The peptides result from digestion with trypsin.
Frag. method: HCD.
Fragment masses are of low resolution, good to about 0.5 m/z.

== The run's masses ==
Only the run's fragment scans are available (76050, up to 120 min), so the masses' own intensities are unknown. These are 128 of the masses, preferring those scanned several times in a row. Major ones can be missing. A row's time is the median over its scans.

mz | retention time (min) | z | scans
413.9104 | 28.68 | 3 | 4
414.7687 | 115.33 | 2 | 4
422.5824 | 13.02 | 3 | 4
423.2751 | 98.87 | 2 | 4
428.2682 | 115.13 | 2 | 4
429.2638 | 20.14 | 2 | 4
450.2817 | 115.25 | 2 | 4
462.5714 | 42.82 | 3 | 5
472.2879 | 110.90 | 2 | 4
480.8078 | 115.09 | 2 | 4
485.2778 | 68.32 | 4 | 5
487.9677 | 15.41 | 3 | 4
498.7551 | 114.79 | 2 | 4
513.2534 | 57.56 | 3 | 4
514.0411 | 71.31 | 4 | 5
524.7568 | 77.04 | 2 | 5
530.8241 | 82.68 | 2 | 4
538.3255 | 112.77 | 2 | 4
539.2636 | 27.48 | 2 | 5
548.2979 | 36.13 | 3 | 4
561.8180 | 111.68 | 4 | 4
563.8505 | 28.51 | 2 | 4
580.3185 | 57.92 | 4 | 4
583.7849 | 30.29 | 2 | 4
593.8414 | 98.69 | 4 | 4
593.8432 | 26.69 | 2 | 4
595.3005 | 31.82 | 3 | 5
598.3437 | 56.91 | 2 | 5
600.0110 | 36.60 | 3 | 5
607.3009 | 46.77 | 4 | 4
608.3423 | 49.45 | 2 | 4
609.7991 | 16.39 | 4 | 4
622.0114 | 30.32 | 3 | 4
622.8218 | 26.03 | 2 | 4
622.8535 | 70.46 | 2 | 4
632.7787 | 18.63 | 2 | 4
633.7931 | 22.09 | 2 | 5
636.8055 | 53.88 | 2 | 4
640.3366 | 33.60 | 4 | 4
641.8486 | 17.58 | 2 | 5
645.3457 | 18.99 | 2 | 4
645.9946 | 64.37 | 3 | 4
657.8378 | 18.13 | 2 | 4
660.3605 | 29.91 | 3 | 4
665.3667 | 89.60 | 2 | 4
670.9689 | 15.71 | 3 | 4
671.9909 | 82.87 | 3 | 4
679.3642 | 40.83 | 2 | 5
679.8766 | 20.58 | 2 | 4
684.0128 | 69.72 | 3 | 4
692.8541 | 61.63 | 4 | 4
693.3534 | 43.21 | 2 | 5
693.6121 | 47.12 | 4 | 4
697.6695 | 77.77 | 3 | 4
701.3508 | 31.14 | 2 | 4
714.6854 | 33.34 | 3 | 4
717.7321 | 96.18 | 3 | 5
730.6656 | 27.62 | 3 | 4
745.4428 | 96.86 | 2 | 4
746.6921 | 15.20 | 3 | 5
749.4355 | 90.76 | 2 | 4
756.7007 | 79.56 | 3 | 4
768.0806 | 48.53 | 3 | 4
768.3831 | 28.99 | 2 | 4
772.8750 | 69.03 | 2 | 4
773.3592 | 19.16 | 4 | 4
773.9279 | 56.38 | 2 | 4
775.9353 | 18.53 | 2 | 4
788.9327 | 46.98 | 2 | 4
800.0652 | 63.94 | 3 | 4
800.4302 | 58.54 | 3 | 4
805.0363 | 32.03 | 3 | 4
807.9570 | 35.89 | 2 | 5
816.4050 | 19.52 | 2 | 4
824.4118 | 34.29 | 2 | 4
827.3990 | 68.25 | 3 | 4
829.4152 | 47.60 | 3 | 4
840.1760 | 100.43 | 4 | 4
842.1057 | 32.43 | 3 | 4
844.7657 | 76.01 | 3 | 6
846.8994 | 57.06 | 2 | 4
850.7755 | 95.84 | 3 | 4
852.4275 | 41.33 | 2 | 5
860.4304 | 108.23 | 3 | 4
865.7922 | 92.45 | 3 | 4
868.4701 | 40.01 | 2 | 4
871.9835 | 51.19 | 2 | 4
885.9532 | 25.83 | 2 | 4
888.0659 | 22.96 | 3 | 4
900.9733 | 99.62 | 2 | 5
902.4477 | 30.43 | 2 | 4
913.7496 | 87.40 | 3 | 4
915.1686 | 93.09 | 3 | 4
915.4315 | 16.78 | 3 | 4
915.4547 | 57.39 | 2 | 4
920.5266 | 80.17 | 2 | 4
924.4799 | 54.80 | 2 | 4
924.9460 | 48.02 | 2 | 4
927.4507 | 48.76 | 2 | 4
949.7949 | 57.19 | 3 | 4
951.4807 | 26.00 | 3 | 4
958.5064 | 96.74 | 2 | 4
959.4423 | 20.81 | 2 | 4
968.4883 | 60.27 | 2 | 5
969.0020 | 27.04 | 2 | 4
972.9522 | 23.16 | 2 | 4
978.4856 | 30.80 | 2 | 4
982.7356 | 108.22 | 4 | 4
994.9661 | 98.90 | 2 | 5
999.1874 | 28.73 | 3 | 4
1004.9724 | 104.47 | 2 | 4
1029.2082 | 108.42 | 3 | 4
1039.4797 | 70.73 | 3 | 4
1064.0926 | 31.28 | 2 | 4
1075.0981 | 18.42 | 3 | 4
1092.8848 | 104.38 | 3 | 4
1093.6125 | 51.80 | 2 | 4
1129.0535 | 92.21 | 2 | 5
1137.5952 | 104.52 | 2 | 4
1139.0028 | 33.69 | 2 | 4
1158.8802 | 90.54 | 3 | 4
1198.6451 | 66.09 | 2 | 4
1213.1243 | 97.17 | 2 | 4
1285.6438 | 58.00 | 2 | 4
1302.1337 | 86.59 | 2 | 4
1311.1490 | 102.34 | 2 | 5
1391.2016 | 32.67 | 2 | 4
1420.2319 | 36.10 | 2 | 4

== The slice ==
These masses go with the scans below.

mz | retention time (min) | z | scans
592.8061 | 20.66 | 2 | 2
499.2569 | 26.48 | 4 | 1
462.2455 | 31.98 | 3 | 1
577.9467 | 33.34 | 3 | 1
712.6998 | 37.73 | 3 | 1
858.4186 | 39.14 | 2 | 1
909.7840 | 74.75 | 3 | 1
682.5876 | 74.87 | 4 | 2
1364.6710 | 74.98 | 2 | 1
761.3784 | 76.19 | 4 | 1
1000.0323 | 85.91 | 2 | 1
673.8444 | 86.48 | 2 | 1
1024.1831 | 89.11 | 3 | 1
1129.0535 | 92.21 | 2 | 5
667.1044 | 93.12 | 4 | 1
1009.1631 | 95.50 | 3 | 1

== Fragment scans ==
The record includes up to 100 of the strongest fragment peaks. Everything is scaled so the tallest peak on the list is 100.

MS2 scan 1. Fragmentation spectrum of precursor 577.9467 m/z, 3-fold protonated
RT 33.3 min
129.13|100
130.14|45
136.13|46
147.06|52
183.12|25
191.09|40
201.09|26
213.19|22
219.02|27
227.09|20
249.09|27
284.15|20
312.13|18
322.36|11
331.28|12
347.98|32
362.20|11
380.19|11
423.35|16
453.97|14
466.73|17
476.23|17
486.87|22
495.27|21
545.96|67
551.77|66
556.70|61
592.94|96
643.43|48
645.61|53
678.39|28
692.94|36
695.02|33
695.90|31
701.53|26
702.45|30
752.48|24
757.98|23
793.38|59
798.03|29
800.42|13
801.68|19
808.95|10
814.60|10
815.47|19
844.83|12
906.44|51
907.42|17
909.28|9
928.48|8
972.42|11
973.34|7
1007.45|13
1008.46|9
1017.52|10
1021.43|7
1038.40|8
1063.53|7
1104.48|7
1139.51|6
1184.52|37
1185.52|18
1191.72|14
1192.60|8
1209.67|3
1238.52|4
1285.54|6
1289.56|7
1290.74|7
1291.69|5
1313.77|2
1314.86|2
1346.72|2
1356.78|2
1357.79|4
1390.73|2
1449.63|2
What each peak is: [(129.13, "y1-18"), (592.94, "y9^2+"), (556.70, "b10-18^2+"), (793.38, "b13^2+ or y13^2+"), (147.06, "y1"), (643.43, "y10^2+"), (136.13, "imm. Y"), (191.09, "a2"), (1184.52, "y9"), (692.94, "y11^2+"), (347.98, "b3"), (219.02, "b2"), (201.09, "b2-18"), (486.87, "y7^2+"), (1185.52, "y9 isotope"), (972.42, "y7"), (973.34, "y7 isotope"), (1285.54, "y10")]
ID: M[Oxidation]AEVTPDTIRYYEK
Certainty: 99%
Alternative assignments: n/a

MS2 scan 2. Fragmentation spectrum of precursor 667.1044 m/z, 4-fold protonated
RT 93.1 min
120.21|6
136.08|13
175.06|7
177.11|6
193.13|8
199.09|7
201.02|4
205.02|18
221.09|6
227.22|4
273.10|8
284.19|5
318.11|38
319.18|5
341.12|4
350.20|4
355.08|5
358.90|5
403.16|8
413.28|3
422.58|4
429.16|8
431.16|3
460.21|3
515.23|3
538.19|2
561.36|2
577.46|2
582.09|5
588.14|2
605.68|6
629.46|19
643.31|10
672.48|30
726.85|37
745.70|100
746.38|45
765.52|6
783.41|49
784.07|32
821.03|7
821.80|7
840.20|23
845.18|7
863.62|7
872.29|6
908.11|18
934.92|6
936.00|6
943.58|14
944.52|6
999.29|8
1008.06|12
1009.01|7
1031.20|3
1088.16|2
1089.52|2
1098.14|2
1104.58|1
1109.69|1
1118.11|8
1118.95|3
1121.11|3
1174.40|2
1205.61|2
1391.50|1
What each peak is: [(745.70, "y20^3+"), (783.41, "y21^3+"), (318.11, "b3"), (726.85, "y19^3+"), (672.48, "y18^3+"), (840.20, "y23^3+"), (629.46, "y17^3+"), (205.02, "b2"), (908.11, "y16^2+"), (943.58, "y17^2+"), (136.08, "imm. Y"), (1008.06, "y18^2+"), (643.31, "y11^2+"), (1118.11, "y20^2+"), (175.06, "y1"), (177.11, "a2"), (765.52, "y13^2+"), (582.09, "y15^3+"), (460.21, "y3"), (413.28, "b4-18"), (431.16, "b4"), (1089.52, "y19^2+"), (561.36, "y4")]
ID: FGLLGYEAATLEDVGREIGLTRER
Certainty: 99%
Alternative assignments: n/a

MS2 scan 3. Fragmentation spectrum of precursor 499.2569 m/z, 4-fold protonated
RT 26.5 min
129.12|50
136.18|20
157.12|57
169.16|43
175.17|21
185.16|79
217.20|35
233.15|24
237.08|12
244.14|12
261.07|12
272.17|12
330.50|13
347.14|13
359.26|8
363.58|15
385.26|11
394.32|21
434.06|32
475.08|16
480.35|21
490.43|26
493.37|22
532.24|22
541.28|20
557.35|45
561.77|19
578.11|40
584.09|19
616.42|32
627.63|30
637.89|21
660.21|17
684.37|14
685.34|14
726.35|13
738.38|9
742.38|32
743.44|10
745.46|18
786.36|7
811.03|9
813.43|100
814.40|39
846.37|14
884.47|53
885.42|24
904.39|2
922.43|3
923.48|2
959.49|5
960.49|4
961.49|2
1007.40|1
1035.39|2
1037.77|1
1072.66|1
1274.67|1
What each peak is: [(157.12, "y1-18"), (217.20, "a2"), (532.24, "y5"), (175.17, "y1"), (637.89, "y12^2+"), (480.35, "y9^2+"), (541.28, "y15^3+"), (584.09, "y16^3+ or b16^3+"), (745.46, "y14^2+"), (660.21, "y6"), (475.08, "y4"), (846.37, "y8"), (347.14, "y3"), (811.03, "y15^2+"), (959.49, "y9"), (960.49, "y9 isotope"), (922.43, "b8"), (923.48, "b8 isotope"), (1035.39, "b9"), (1274.67, "y12"), (1072.66, "y10")]
ID: LMEMSKDSLLGEKGQTAR
Certainty: 99%
Alternative assignments: n/a

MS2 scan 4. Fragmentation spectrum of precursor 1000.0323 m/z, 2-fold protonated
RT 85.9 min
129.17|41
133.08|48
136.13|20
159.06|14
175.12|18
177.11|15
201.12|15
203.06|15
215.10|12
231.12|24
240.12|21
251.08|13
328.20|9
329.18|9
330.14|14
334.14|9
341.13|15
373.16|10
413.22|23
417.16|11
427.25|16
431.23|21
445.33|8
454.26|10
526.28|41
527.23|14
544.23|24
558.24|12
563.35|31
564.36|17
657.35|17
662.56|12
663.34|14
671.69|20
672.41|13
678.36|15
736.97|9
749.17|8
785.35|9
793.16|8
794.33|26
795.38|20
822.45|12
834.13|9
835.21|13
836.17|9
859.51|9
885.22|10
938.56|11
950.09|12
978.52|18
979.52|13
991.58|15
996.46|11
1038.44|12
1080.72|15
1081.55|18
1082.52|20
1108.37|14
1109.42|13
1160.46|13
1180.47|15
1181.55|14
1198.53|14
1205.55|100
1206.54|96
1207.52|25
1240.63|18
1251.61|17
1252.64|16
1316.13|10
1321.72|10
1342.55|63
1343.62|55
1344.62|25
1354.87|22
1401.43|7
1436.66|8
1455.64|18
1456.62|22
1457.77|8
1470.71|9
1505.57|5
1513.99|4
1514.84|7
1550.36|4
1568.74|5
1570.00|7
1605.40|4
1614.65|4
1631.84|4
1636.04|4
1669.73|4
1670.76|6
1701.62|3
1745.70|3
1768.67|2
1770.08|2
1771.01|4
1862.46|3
What each peak is: [(1205.55, "y11"), (1342.55, "y12"), (1343.62, "y12 isotope"), (526.28, "b5-18"), (563.35, "y5"), (794.33, "b7"), (231.12, "b2"), (544.23, "b5"), (413.22, "b4-18"), (431.23, "b4"), (671.69, "y12^2+"), (1455.64, "y13"), (657.35, "b6"), (203.06, "a2"), (678.36, "y6"), (527.23, "b5-18 isotope"), (1108.37, "y10"), (330.14, "b3"), (1321.72, "b12"), (885.22, "y16^2+"), (793.16, "y7"), (1436.66, "b13"), (1568.74, "y14"), (1669.73, "y15"), (1745.70, "b16-17"), (1768.67, "y16")]
ID: MVVTLIHPIAMDDGLRFA
Certainty: 99%
Alternative assignments: n/a

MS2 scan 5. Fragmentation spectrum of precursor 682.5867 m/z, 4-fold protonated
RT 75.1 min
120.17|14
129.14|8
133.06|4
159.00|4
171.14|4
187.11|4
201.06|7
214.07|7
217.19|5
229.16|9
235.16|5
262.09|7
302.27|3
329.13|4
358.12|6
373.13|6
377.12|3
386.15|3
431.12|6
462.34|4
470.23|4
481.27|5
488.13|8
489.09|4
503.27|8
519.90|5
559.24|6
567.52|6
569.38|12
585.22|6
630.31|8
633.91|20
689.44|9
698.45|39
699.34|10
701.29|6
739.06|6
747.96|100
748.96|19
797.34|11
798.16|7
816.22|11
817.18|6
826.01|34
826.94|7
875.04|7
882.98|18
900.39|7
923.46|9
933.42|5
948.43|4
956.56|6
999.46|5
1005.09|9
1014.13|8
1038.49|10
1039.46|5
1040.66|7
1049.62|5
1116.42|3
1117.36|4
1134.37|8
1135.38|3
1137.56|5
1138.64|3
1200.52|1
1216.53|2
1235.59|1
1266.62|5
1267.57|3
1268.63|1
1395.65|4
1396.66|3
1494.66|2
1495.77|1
What each peak is: [(747.96, "y12^2+"), (698.45, "y11^2+"), (826.01, "y14^2+"), (633.91, "y10^2+"), (882.98, "y15^2+"), (120.17, "imm. F"), (569.38, "y9^2+"), (797.34, "y13^2+"), (816.22, "b8"), (1038.49, "y8"), (923.46, "y7"), (1005.09, "y17-18^2+"), (1014.13, "y17^2+"), (630.31, "b6"), (503.27, "y4"), (1134.37, "b11"), (129.14, "y1-18"), (214.07, "b2"), (701.29, "b7"), (817.18, "b8 isotope"), (358.12, "a4"), (956.56, "y16^2+"), (1049.62, "y18^2+"), (519.90, "y8^2+"), (1137.56, "y9"), (1039.46, "y8 isotope"), (1266.62, "y10"), (329.13, "b3"), (1395.65, "y11"), (1117.36, "b11-17"), (462.34, "y7^2+"), (386.15, "b4"), (1138.64, "y9 isotope"), (1135.38, "b11 isotope"), (1396.66, "y11 isotope"), (1116.42, "b11-18"), (1267.57, "y10 isotope"), (1494.66, "y12"), (1495.77, "y12 isotope")]
ID: VNDGPFADFNGVVEEVDYEKSRLK
Certainty: 99%
Alternative assignments: n/a

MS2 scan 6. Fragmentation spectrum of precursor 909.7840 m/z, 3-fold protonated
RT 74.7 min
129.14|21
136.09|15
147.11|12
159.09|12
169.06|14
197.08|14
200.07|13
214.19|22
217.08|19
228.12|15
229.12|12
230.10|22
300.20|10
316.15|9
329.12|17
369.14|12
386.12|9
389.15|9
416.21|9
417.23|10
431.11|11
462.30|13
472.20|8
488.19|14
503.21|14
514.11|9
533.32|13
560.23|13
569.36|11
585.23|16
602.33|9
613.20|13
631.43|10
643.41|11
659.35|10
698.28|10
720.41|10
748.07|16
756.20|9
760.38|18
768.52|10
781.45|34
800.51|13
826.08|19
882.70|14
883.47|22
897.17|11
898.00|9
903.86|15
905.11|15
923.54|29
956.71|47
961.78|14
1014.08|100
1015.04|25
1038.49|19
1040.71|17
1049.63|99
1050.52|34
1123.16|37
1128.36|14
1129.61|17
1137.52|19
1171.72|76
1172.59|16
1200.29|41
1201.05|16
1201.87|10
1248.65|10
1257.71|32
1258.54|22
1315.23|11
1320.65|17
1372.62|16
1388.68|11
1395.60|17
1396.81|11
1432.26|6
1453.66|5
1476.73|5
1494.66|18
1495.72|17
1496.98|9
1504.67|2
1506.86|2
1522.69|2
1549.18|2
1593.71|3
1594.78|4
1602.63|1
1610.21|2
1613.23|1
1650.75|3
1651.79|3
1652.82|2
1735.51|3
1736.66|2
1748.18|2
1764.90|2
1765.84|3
Same neutral mass as scan 5, at another charge and at about the same time. Shared peaks include scan 5's y11, y11^2+, y12, y12^2+, y14^2+, y16^2+, y17^2+ and y18^2+.
What each peak is: [(1014.08, "y17^2+"), (1049.63, "y18^2+"), (1171.72, "y20^2+"), (956.71, "y16^2+"), (1200.29, "y21^2+"), (1123.16, "y19^2+"), (781.45, "y20^3+"), (1257.71, "y22^2+"), (923.54, "y7"), (214.19, "b2"), (129.14, "y1-18"), (1038.49, "y8"), (826.08, "y14^2+"), (1137.52, "y9"), (760.38, "y6"), (1494.66, "y12"), (329.12, "b3"), (1395.60, "y11"), (1495.72, "y12 isotope"), (748.07, "y12^2+"), (136.09, "imm. Y"), (903.86, "parent-18^3+"), (197.08, "b2-17"), (503.21, "y4"), (462.30, "y7^2+"), (800.51, "y21^3+"), (369.14, "b4-17"), (147.11, "y1"), (569.36, "y9^2+"), (1248.65, "y10-18 or y22-18^2+"), (698.28, "y11^2+"), (631.43, "y5"), (386.12, "b4"), (416.21, "y3"), (1476.73, "y12-18"), (1594.78, "y13 isotope"), (1593.71, "y13"), (1651.79, "y14 isotope"), (1650.75, "y14"), (1764.90, "y15")]
ID: VNDGPFADFNGVVEEVDYEKSRLK
Certainty: 99%
Alternative assignments: n/a

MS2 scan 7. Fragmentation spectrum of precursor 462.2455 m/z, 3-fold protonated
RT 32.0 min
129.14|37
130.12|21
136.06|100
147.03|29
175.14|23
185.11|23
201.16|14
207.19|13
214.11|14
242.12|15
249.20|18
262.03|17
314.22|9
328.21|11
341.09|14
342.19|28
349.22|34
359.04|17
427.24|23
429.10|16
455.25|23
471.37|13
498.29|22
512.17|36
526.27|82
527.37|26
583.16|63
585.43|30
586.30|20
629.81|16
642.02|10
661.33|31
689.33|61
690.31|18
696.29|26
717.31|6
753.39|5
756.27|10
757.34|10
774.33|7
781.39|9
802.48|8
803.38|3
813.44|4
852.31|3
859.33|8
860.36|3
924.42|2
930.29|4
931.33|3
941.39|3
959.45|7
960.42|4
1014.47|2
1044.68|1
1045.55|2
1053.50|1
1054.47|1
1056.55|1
What each peak is: [(136.06, "imm. Y"), (526.27, "b5"), (583.16, "y5"), (689.33, "b6"), (129.14, "a1 or y1-18"), (512.17, "y4"), (349.22, "y3"), (147.03, "y1"), (342.19, "b3"), (696.29, "y6"), (527.37, "b5 isotope"), (455.25, "b4"), (175.14, "y3^2+"), (427.24, "a4"), (498.29, "a5"), (690.31, "b6 isotope"), (262.03, "y2"), (314.22, "a3"), (859.33, "y7"), (802.48, "b7"), (930.29, "y8"), (860.36, "y7 isotope"), (803.38, "b7 isotope"), (931.33, "y8 isotope")]
ID: RNALAYLAYSDK
Certainty: 99%
Alternative assignments: n/a

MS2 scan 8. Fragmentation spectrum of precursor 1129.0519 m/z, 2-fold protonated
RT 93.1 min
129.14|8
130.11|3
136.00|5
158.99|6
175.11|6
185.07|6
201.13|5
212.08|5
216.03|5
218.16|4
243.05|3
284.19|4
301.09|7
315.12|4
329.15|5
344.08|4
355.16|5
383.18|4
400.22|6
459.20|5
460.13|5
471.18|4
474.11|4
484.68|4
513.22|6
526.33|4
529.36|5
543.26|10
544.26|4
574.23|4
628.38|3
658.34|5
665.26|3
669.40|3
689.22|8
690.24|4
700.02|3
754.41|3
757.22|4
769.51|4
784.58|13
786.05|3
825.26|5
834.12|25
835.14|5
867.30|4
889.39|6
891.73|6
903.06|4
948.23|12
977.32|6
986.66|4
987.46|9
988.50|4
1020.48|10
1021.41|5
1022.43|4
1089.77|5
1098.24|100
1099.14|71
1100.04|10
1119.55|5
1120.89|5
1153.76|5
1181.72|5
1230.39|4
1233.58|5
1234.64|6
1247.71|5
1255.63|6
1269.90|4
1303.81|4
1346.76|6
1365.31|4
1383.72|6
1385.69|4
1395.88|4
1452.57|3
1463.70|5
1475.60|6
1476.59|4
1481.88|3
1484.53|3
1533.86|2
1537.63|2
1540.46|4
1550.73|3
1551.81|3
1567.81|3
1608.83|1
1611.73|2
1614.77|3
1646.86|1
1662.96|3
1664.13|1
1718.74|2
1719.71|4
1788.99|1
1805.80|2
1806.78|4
What each peak is: no ion series assigned
ID: not identified

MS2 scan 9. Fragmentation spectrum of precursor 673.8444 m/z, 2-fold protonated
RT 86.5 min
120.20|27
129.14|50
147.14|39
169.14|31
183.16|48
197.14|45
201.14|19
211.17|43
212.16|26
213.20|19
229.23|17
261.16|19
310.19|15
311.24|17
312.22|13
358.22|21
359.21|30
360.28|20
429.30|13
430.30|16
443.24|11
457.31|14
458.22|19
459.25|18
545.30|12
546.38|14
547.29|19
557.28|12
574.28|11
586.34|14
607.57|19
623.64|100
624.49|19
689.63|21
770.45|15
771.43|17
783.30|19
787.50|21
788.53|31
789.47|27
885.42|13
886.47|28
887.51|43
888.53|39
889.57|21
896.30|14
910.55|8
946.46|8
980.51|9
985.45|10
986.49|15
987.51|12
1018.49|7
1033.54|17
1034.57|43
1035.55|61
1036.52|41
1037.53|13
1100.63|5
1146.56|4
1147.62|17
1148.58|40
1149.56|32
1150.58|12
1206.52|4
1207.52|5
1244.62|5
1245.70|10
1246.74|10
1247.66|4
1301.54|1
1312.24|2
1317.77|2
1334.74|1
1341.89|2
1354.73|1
What each peak is: no ion series assigned
ID: none found

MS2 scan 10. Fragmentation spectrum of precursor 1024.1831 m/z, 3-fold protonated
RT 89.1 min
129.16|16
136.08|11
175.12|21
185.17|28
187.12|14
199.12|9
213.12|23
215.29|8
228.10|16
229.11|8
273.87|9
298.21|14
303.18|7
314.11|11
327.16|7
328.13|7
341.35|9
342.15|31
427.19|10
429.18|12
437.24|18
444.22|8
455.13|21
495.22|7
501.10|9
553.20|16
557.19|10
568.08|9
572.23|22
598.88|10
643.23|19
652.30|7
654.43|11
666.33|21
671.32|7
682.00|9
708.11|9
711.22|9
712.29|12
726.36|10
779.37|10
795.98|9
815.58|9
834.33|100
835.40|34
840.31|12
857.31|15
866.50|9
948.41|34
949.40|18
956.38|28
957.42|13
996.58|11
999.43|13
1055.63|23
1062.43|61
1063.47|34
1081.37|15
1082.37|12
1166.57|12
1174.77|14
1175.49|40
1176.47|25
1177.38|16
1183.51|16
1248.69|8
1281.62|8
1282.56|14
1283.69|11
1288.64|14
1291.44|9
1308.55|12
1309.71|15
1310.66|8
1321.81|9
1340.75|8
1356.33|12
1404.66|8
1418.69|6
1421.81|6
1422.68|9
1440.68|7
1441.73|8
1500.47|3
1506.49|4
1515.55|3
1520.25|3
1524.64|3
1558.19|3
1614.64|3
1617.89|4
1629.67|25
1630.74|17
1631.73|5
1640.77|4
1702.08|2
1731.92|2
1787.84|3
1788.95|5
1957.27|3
What each peak is: [(834.33, "y7"), (1062.43, "y9"), (1175.49, "y10"), (948.41, "y8"), (1063.47, "y9 isotope"), (835.40, "y7 isotope"), (956.38, "b9"), (185.17, "b2"), (1629.67, "y14"), (1176.47, "y10 isotope"), (1055.63, "b10"), (666.33, "y5"), (175.12, "y1"), (437.24, "y3"), (949.40, "y8 isotope"), (1630.74, "y14 isotope"), (1183.51, "b11"), (857.31, "b8"), (1288.64, "y11"), (1282.56, "b12"), (298.21, "b3"), (957.42, "b9 isotope"), (1166.57, "b11-17"), (840.31, "b8-17"), (429.18, "b4"), (136.08, "imm. Y"), (1283.69, "b12 isotope"), (557.19, "b5"), (815.58, "y14^2+"), (1422.68, "b14-18"), (1441.73, "b14 isotope"), (1440.68, "b14"), (671.32, "b6"), (1787.84, "y16")]
ID: IAIMQNGEVVQVGTPDEIINNPANDYVR picked at isotope +1
Certainty: 80%
Alternative assignments: n/a

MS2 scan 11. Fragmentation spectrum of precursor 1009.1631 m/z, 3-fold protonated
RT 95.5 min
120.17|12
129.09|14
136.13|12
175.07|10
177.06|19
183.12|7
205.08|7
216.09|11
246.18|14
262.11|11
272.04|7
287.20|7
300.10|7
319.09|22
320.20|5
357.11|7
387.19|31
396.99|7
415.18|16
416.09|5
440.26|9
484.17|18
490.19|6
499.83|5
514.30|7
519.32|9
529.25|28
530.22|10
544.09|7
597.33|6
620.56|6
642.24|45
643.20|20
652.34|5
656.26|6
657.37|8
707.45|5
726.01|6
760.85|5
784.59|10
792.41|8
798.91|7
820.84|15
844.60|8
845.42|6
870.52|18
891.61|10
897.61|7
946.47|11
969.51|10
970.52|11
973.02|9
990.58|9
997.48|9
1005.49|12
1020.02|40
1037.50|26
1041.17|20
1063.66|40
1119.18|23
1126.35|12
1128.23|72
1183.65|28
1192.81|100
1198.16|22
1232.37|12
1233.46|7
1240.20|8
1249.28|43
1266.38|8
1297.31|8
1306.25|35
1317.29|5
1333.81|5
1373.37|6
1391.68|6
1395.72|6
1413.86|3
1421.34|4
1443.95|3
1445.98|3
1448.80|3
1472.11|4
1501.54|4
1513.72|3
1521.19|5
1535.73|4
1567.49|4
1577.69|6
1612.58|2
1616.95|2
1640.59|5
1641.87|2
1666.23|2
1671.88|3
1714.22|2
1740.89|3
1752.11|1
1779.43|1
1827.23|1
What each peak is: [(1192.81, "y21^2+"), (1128.23, "y20^2+"), (642.24, "b6"), (1249.28, "y22^2+"), (1020.02, "y18^2+"), (1063.66, "y19^2+"), (1306.25, "y23^2+"), (387.19, "a4"), (529.25, "b5"), (1183.65, "y21-18^2+"), (1037.50, "y9"), (1119.18, "y20-18^2+"), (643.20, "b6 isotope"), (870.52, "y15^2+"), (415.18, "b4"), (820.84, "y14^2+"), (129.09, "y1-18"), (246.18, "y2"), (120.17, "imm. F"), (530.22, "b5 isotope"), (969.51, "b9-18"), (519.32, "y5"), (1240.20, "y22-18^2+"), (183.12, "a2"), (1395.72, "y12-18"), (656.26, "y6"), (416.09, "b4 isotope"), (707.45, "y12^2+"), (1448.80, "y26-18^2+")]
ID: [Gln->pyro-Glu]-QVGFNLEESGELVNLFNDPQRHSADVK
Certainty: 99%
Alternative assignments: n/a

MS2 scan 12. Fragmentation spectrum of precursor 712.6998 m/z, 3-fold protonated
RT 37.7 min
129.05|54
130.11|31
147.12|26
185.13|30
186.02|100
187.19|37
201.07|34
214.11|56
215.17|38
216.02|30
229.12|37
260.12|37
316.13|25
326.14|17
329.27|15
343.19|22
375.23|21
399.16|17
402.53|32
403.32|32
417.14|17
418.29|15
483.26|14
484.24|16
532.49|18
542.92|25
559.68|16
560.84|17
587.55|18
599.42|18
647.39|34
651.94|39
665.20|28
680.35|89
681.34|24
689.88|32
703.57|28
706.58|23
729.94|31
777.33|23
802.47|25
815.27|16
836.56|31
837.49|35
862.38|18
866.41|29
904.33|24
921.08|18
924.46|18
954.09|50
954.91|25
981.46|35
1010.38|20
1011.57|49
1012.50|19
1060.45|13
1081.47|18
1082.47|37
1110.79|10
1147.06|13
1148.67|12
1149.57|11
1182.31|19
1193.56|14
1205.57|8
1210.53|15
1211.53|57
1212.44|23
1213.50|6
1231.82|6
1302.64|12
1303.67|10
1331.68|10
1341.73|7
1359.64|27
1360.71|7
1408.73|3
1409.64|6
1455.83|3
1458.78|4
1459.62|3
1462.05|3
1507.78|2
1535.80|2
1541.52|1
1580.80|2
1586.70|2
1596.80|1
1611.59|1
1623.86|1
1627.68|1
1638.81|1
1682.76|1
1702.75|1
What each peak is: [(680.35, "y13^2+"), (129.05, "y1-18"), (651.94, "y12^2+"), (260.12, "y2"), (229.12, "b2"), (837.49, "y16^2+"), (201.07, "a2"), (729.94, "y14^2+"), (1359.64, "y13"), (147.12, "y1"), (316.13, "b3"), (777.33, "b7"), (375.23, "y3"), (1302.64, "y12"), (1148.67, "y10"), (1149.57, "y10 isotope"), (1303.67, "y12 isotope"), (1205.57, "y11"), (1341.73, "y13-18"), (1360.71, "y13 isotope"), (1458.78, "y14"), (1459.62, "y14 isotope"), (1586.70, "y15")]
ID: LDSFSQVGPGSETVTQKDLK
Certainty: 99%
Alternative assignments: n/a

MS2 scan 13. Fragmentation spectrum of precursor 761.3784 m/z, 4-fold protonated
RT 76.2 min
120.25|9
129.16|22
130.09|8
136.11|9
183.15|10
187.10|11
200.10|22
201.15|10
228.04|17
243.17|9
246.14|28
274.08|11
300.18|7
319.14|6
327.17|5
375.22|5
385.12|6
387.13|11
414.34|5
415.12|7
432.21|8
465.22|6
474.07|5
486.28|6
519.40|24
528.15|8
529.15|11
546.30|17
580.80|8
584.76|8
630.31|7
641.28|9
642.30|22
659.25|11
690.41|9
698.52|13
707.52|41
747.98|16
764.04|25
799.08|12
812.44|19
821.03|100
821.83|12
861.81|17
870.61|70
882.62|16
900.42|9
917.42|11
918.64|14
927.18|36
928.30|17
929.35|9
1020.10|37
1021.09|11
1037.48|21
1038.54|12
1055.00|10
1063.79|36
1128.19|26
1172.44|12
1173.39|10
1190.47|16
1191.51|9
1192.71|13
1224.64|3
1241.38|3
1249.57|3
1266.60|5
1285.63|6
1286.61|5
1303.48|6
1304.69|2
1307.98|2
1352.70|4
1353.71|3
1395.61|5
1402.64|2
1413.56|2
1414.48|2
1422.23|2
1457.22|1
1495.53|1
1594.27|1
Against scan 11, the neutral mass is about 17.02 Da heavier. Shared peaks include that scan's y9, y12^2+, y14^2+, y15^2+, y18^2+, y19^2+, y20^2+ and y21^2+. Moved by the same mass: scan 11's b5 to 546.30, b6 to 659.25.
What each peak is: [(821.03, "y14^2+"), (870.61, "y15^2+"), (707.52, "y12^2+"), (1020.10, "y18^2+"), (1063.79, "y19^2+"), (927.18, "y16^2+"), (246.14, "y2"), (1128.19, "y20^2+"), (764.04, "y13^2+"), (519.40, "y9^2+ or y5"), (200.10, "a2"), (129.16, "y1-18"), (642.30, "b6-17"), (1037.48, "y9"), (812.44, "y7"), (546.30, "b5"), (228.04, "b2"), (1190.47, "b11"), (1192.71, "y21^2+"), (1172.44, "b11-18"), (1038.54, "y9 isotope"), (659.25, "b6"), (917.42, "b8"), (529.15, "b5-17"), (1173.39, "b11-18 isotope"), (1055.00, "y19-17^2+ or y19-18^2+"), (900.42, "b8-17"), (1191.51, "b11 isotope"), (641.28, "b6-18"), (528.15, "b5-18"), (580.80, "y15^3+"), (1285.63, "b12-18"), (1303.48, "b12"), (1395.61, "y12-18"), (1266.60, "y11"), (1402.64, "b13"), (1414.48, "y12 isotope"), (1413.56, "y12")]
ID: QVGFNLEESGELVNLFNDPQRHSADVK
Certainty: 99%
Alternative assignments: n/a

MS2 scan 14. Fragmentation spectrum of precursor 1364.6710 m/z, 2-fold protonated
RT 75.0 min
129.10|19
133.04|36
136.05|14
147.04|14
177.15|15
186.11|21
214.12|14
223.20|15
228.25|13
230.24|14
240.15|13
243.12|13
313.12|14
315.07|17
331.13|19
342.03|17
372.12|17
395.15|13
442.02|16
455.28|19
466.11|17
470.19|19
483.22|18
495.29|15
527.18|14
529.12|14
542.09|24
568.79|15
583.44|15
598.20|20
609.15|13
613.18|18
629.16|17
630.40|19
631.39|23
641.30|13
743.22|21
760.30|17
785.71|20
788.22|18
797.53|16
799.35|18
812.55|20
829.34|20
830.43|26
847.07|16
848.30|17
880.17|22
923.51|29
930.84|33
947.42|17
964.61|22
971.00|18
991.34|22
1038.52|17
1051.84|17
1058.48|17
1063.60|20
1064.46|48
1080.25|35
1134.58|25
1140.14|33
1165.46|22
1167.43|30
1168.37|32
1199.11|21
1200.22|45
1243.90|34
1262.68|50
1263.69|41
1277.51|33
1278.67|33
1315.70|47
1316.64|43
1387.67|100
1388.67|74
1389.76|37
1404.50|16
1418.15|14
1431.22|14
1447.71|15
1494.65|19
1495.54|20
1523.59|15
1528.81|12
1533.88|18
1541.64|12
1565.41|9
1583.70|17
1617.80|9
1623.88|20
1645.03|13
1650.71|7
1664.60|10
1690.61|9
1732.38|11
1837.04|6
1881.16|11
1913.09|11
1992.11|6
What each peak is: [(1200.22, "y21^2+"), (923.51, "y7"), (1134.58, "b11"), (631.39, "y5"), (186.11, "a2"), (1495.54, "y12 isotope"), (1494.65, "y12"), (129.10, "y1-18"), (630.40, "b6"), (455.28, "a5"), (613.18, "b6-17"), (799.35, "b8-17"), (483.22, "b5"), (466.11, "b5-17"), (1038.52, "y8"), (760.30, "y6"), (797.53, "y13^2+"), (214.12, "b2"), (136.05, "imm. Y"), (147.04, "y1"), (243.12, "y2-17"), (1650.71, "y14")]
ID: VNDGPFADFNGVVEEVDYEKSRLK picked at isotope +1
Certainty: 95%
Alternative assignments: n/a

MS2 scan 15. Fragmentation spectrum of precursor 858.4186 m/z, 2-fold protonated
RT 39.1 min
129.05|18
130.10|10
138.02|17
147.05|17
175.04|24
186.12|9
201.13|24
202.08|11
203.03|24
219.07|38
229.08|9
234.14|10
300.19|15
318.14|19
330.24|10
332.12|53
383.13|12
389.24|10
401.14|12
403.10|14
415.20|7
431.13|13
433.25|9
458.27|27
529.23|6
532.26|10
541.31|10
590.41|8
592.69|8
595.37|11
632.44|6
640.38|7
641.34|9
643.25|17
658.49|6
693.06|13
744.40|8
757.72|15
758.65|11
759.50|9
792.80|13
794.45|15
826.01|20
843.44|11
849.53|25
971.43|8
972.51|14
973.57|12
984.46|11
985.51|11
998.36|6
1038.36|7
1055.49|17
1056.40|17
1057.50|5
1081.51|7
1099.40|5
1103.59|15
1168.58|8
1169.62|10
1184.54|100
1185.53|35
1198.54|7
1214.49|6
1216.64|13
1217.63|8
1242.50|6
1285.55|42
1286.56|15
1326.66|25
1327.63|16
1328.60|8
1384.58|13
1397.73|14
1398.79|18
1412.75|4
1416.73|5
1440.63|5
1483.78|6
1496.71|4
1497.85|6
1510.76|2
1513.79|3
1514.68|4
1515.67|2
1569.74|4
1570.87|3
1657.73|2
Against scan 1, this peptide measures about 16.00 Da lighter. Recurring here: that scan's y1, y7, y9, y9^2+, y10, y10^2+ and y11^2+. Shifted by that mass: that scan's b2 to 203.03, b3 to 332.12.
What each peak is: [(1184.54, "y9"), (332.12, "b3"), (1285.55, "y10"), (1185.53, "y9 isotope"), (849.53, "parent-18^2+"), (203.03, "b2"), (175.04, "a2"), (129.05, "y1-18"), (147.05, "y1"), (643.25, "y10^2+"), (1286.56, "y10 isotope"), (403.10, "a4"), (972.51, "y7"), (431.13, "b4"), (693.06, "y11^2+"), (1384.58, "y11"), (792.80, "y13^2+"), (532.26, "b5"), (592.69, "y9^2+"), (744.40, "b7"), (1440.63, "b12"), (1496.71, "y12-17"), (1569.74, "b13"), (1513.79, "y12"), (1570.87, "b13 isotope")]
ID: MAEVTPDTIRYYEK
Certainty: 99%
Alternative assignments: n/a

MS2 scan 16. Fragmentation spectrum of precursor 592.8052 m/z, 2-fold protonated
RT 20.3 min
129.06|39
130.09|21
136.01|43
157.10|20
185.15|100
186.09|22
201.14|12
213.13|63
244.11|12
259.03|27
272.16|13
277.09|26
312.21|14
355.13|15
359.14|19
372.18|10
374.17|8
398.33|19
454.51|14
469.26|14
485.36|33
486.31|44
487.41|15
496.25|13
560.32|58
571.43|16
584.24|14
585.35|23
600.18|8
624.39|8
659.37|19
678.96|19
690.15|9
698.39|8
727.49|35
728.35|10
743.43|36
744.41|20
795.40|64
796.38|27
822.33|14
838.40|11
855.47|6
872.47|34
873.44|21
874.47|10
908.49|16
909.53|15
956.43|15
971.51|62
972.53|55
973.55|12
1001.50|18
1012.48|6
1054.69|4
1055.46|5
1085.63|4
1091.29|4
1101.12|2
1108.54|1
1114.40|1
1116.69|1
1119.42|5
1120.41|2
What each peak is: [(795.40, "y7"), (486.31, "y4"), (259.03, "b2-18"), (796.38, "y7 isotope"), (277.09, "b2"), (585.35, "y5"), (873.44, "b8"), (157.10, "y1-18"), (398.33, "y7^2+"), (908.49, "y8"), (487.41, "y4 isotope"), (312.21, "y2"), (469.26, "b4-18 or y4-17"), (372.18, "b3-18"), (874.47, "b8 isotope"), (600.18, "b5"), (698.39, "y6"), (855.47, "b8-18"), (1055.46, "y9")]
ID: EM[Oxidation]LPLVSSHR
Certainty: 90%
Alternative assignments: n/a

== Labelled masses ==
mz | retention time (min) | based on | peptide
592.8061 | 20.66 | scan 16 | EM[Oxidation]LPLVSSHR
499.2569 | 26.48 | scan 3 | LMEMSKDSLLGEKGQTAR
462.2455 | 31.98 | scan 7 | RNALAYLAYSDK
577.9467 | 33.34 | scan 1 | M[Oxidation]AEVTPDTIRYYEK
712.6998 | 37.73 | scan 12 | LDSFSQVGPGSETVTQKDLK
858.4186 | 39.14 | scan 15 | MAEVTPDTIRYYEK
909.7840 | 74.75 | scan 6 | VNDGPFADFNGVVEEVDYEKSRLK
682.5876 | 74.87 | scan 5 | VNDGPFADFNGVVEEVDYEKSRLK
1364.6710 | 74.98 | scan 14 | VNDGPFADFNGVVEEVDYEKSRLK picked at isotope +1
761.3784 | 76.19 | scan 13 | QVGFNLEESGELVNLFNDPQRHSADVK
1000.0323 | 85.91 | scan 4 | MVVTLIHPIAMDDGLRFA
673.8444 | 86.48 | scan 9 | unknown
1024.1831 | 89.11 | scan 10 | IAIMQNGEVVQVGTPDEIINNPANDYVR picked at isotope +1 (uncertain)
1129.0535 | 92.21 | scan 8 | unknown
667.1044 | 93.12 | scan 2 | FGLLGYEAATLEDVGREIGLTRER
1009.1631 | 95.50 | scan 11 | [Gln->pyro-Glu]-QVGFNLEESGELVNLFNDPQRHSADVK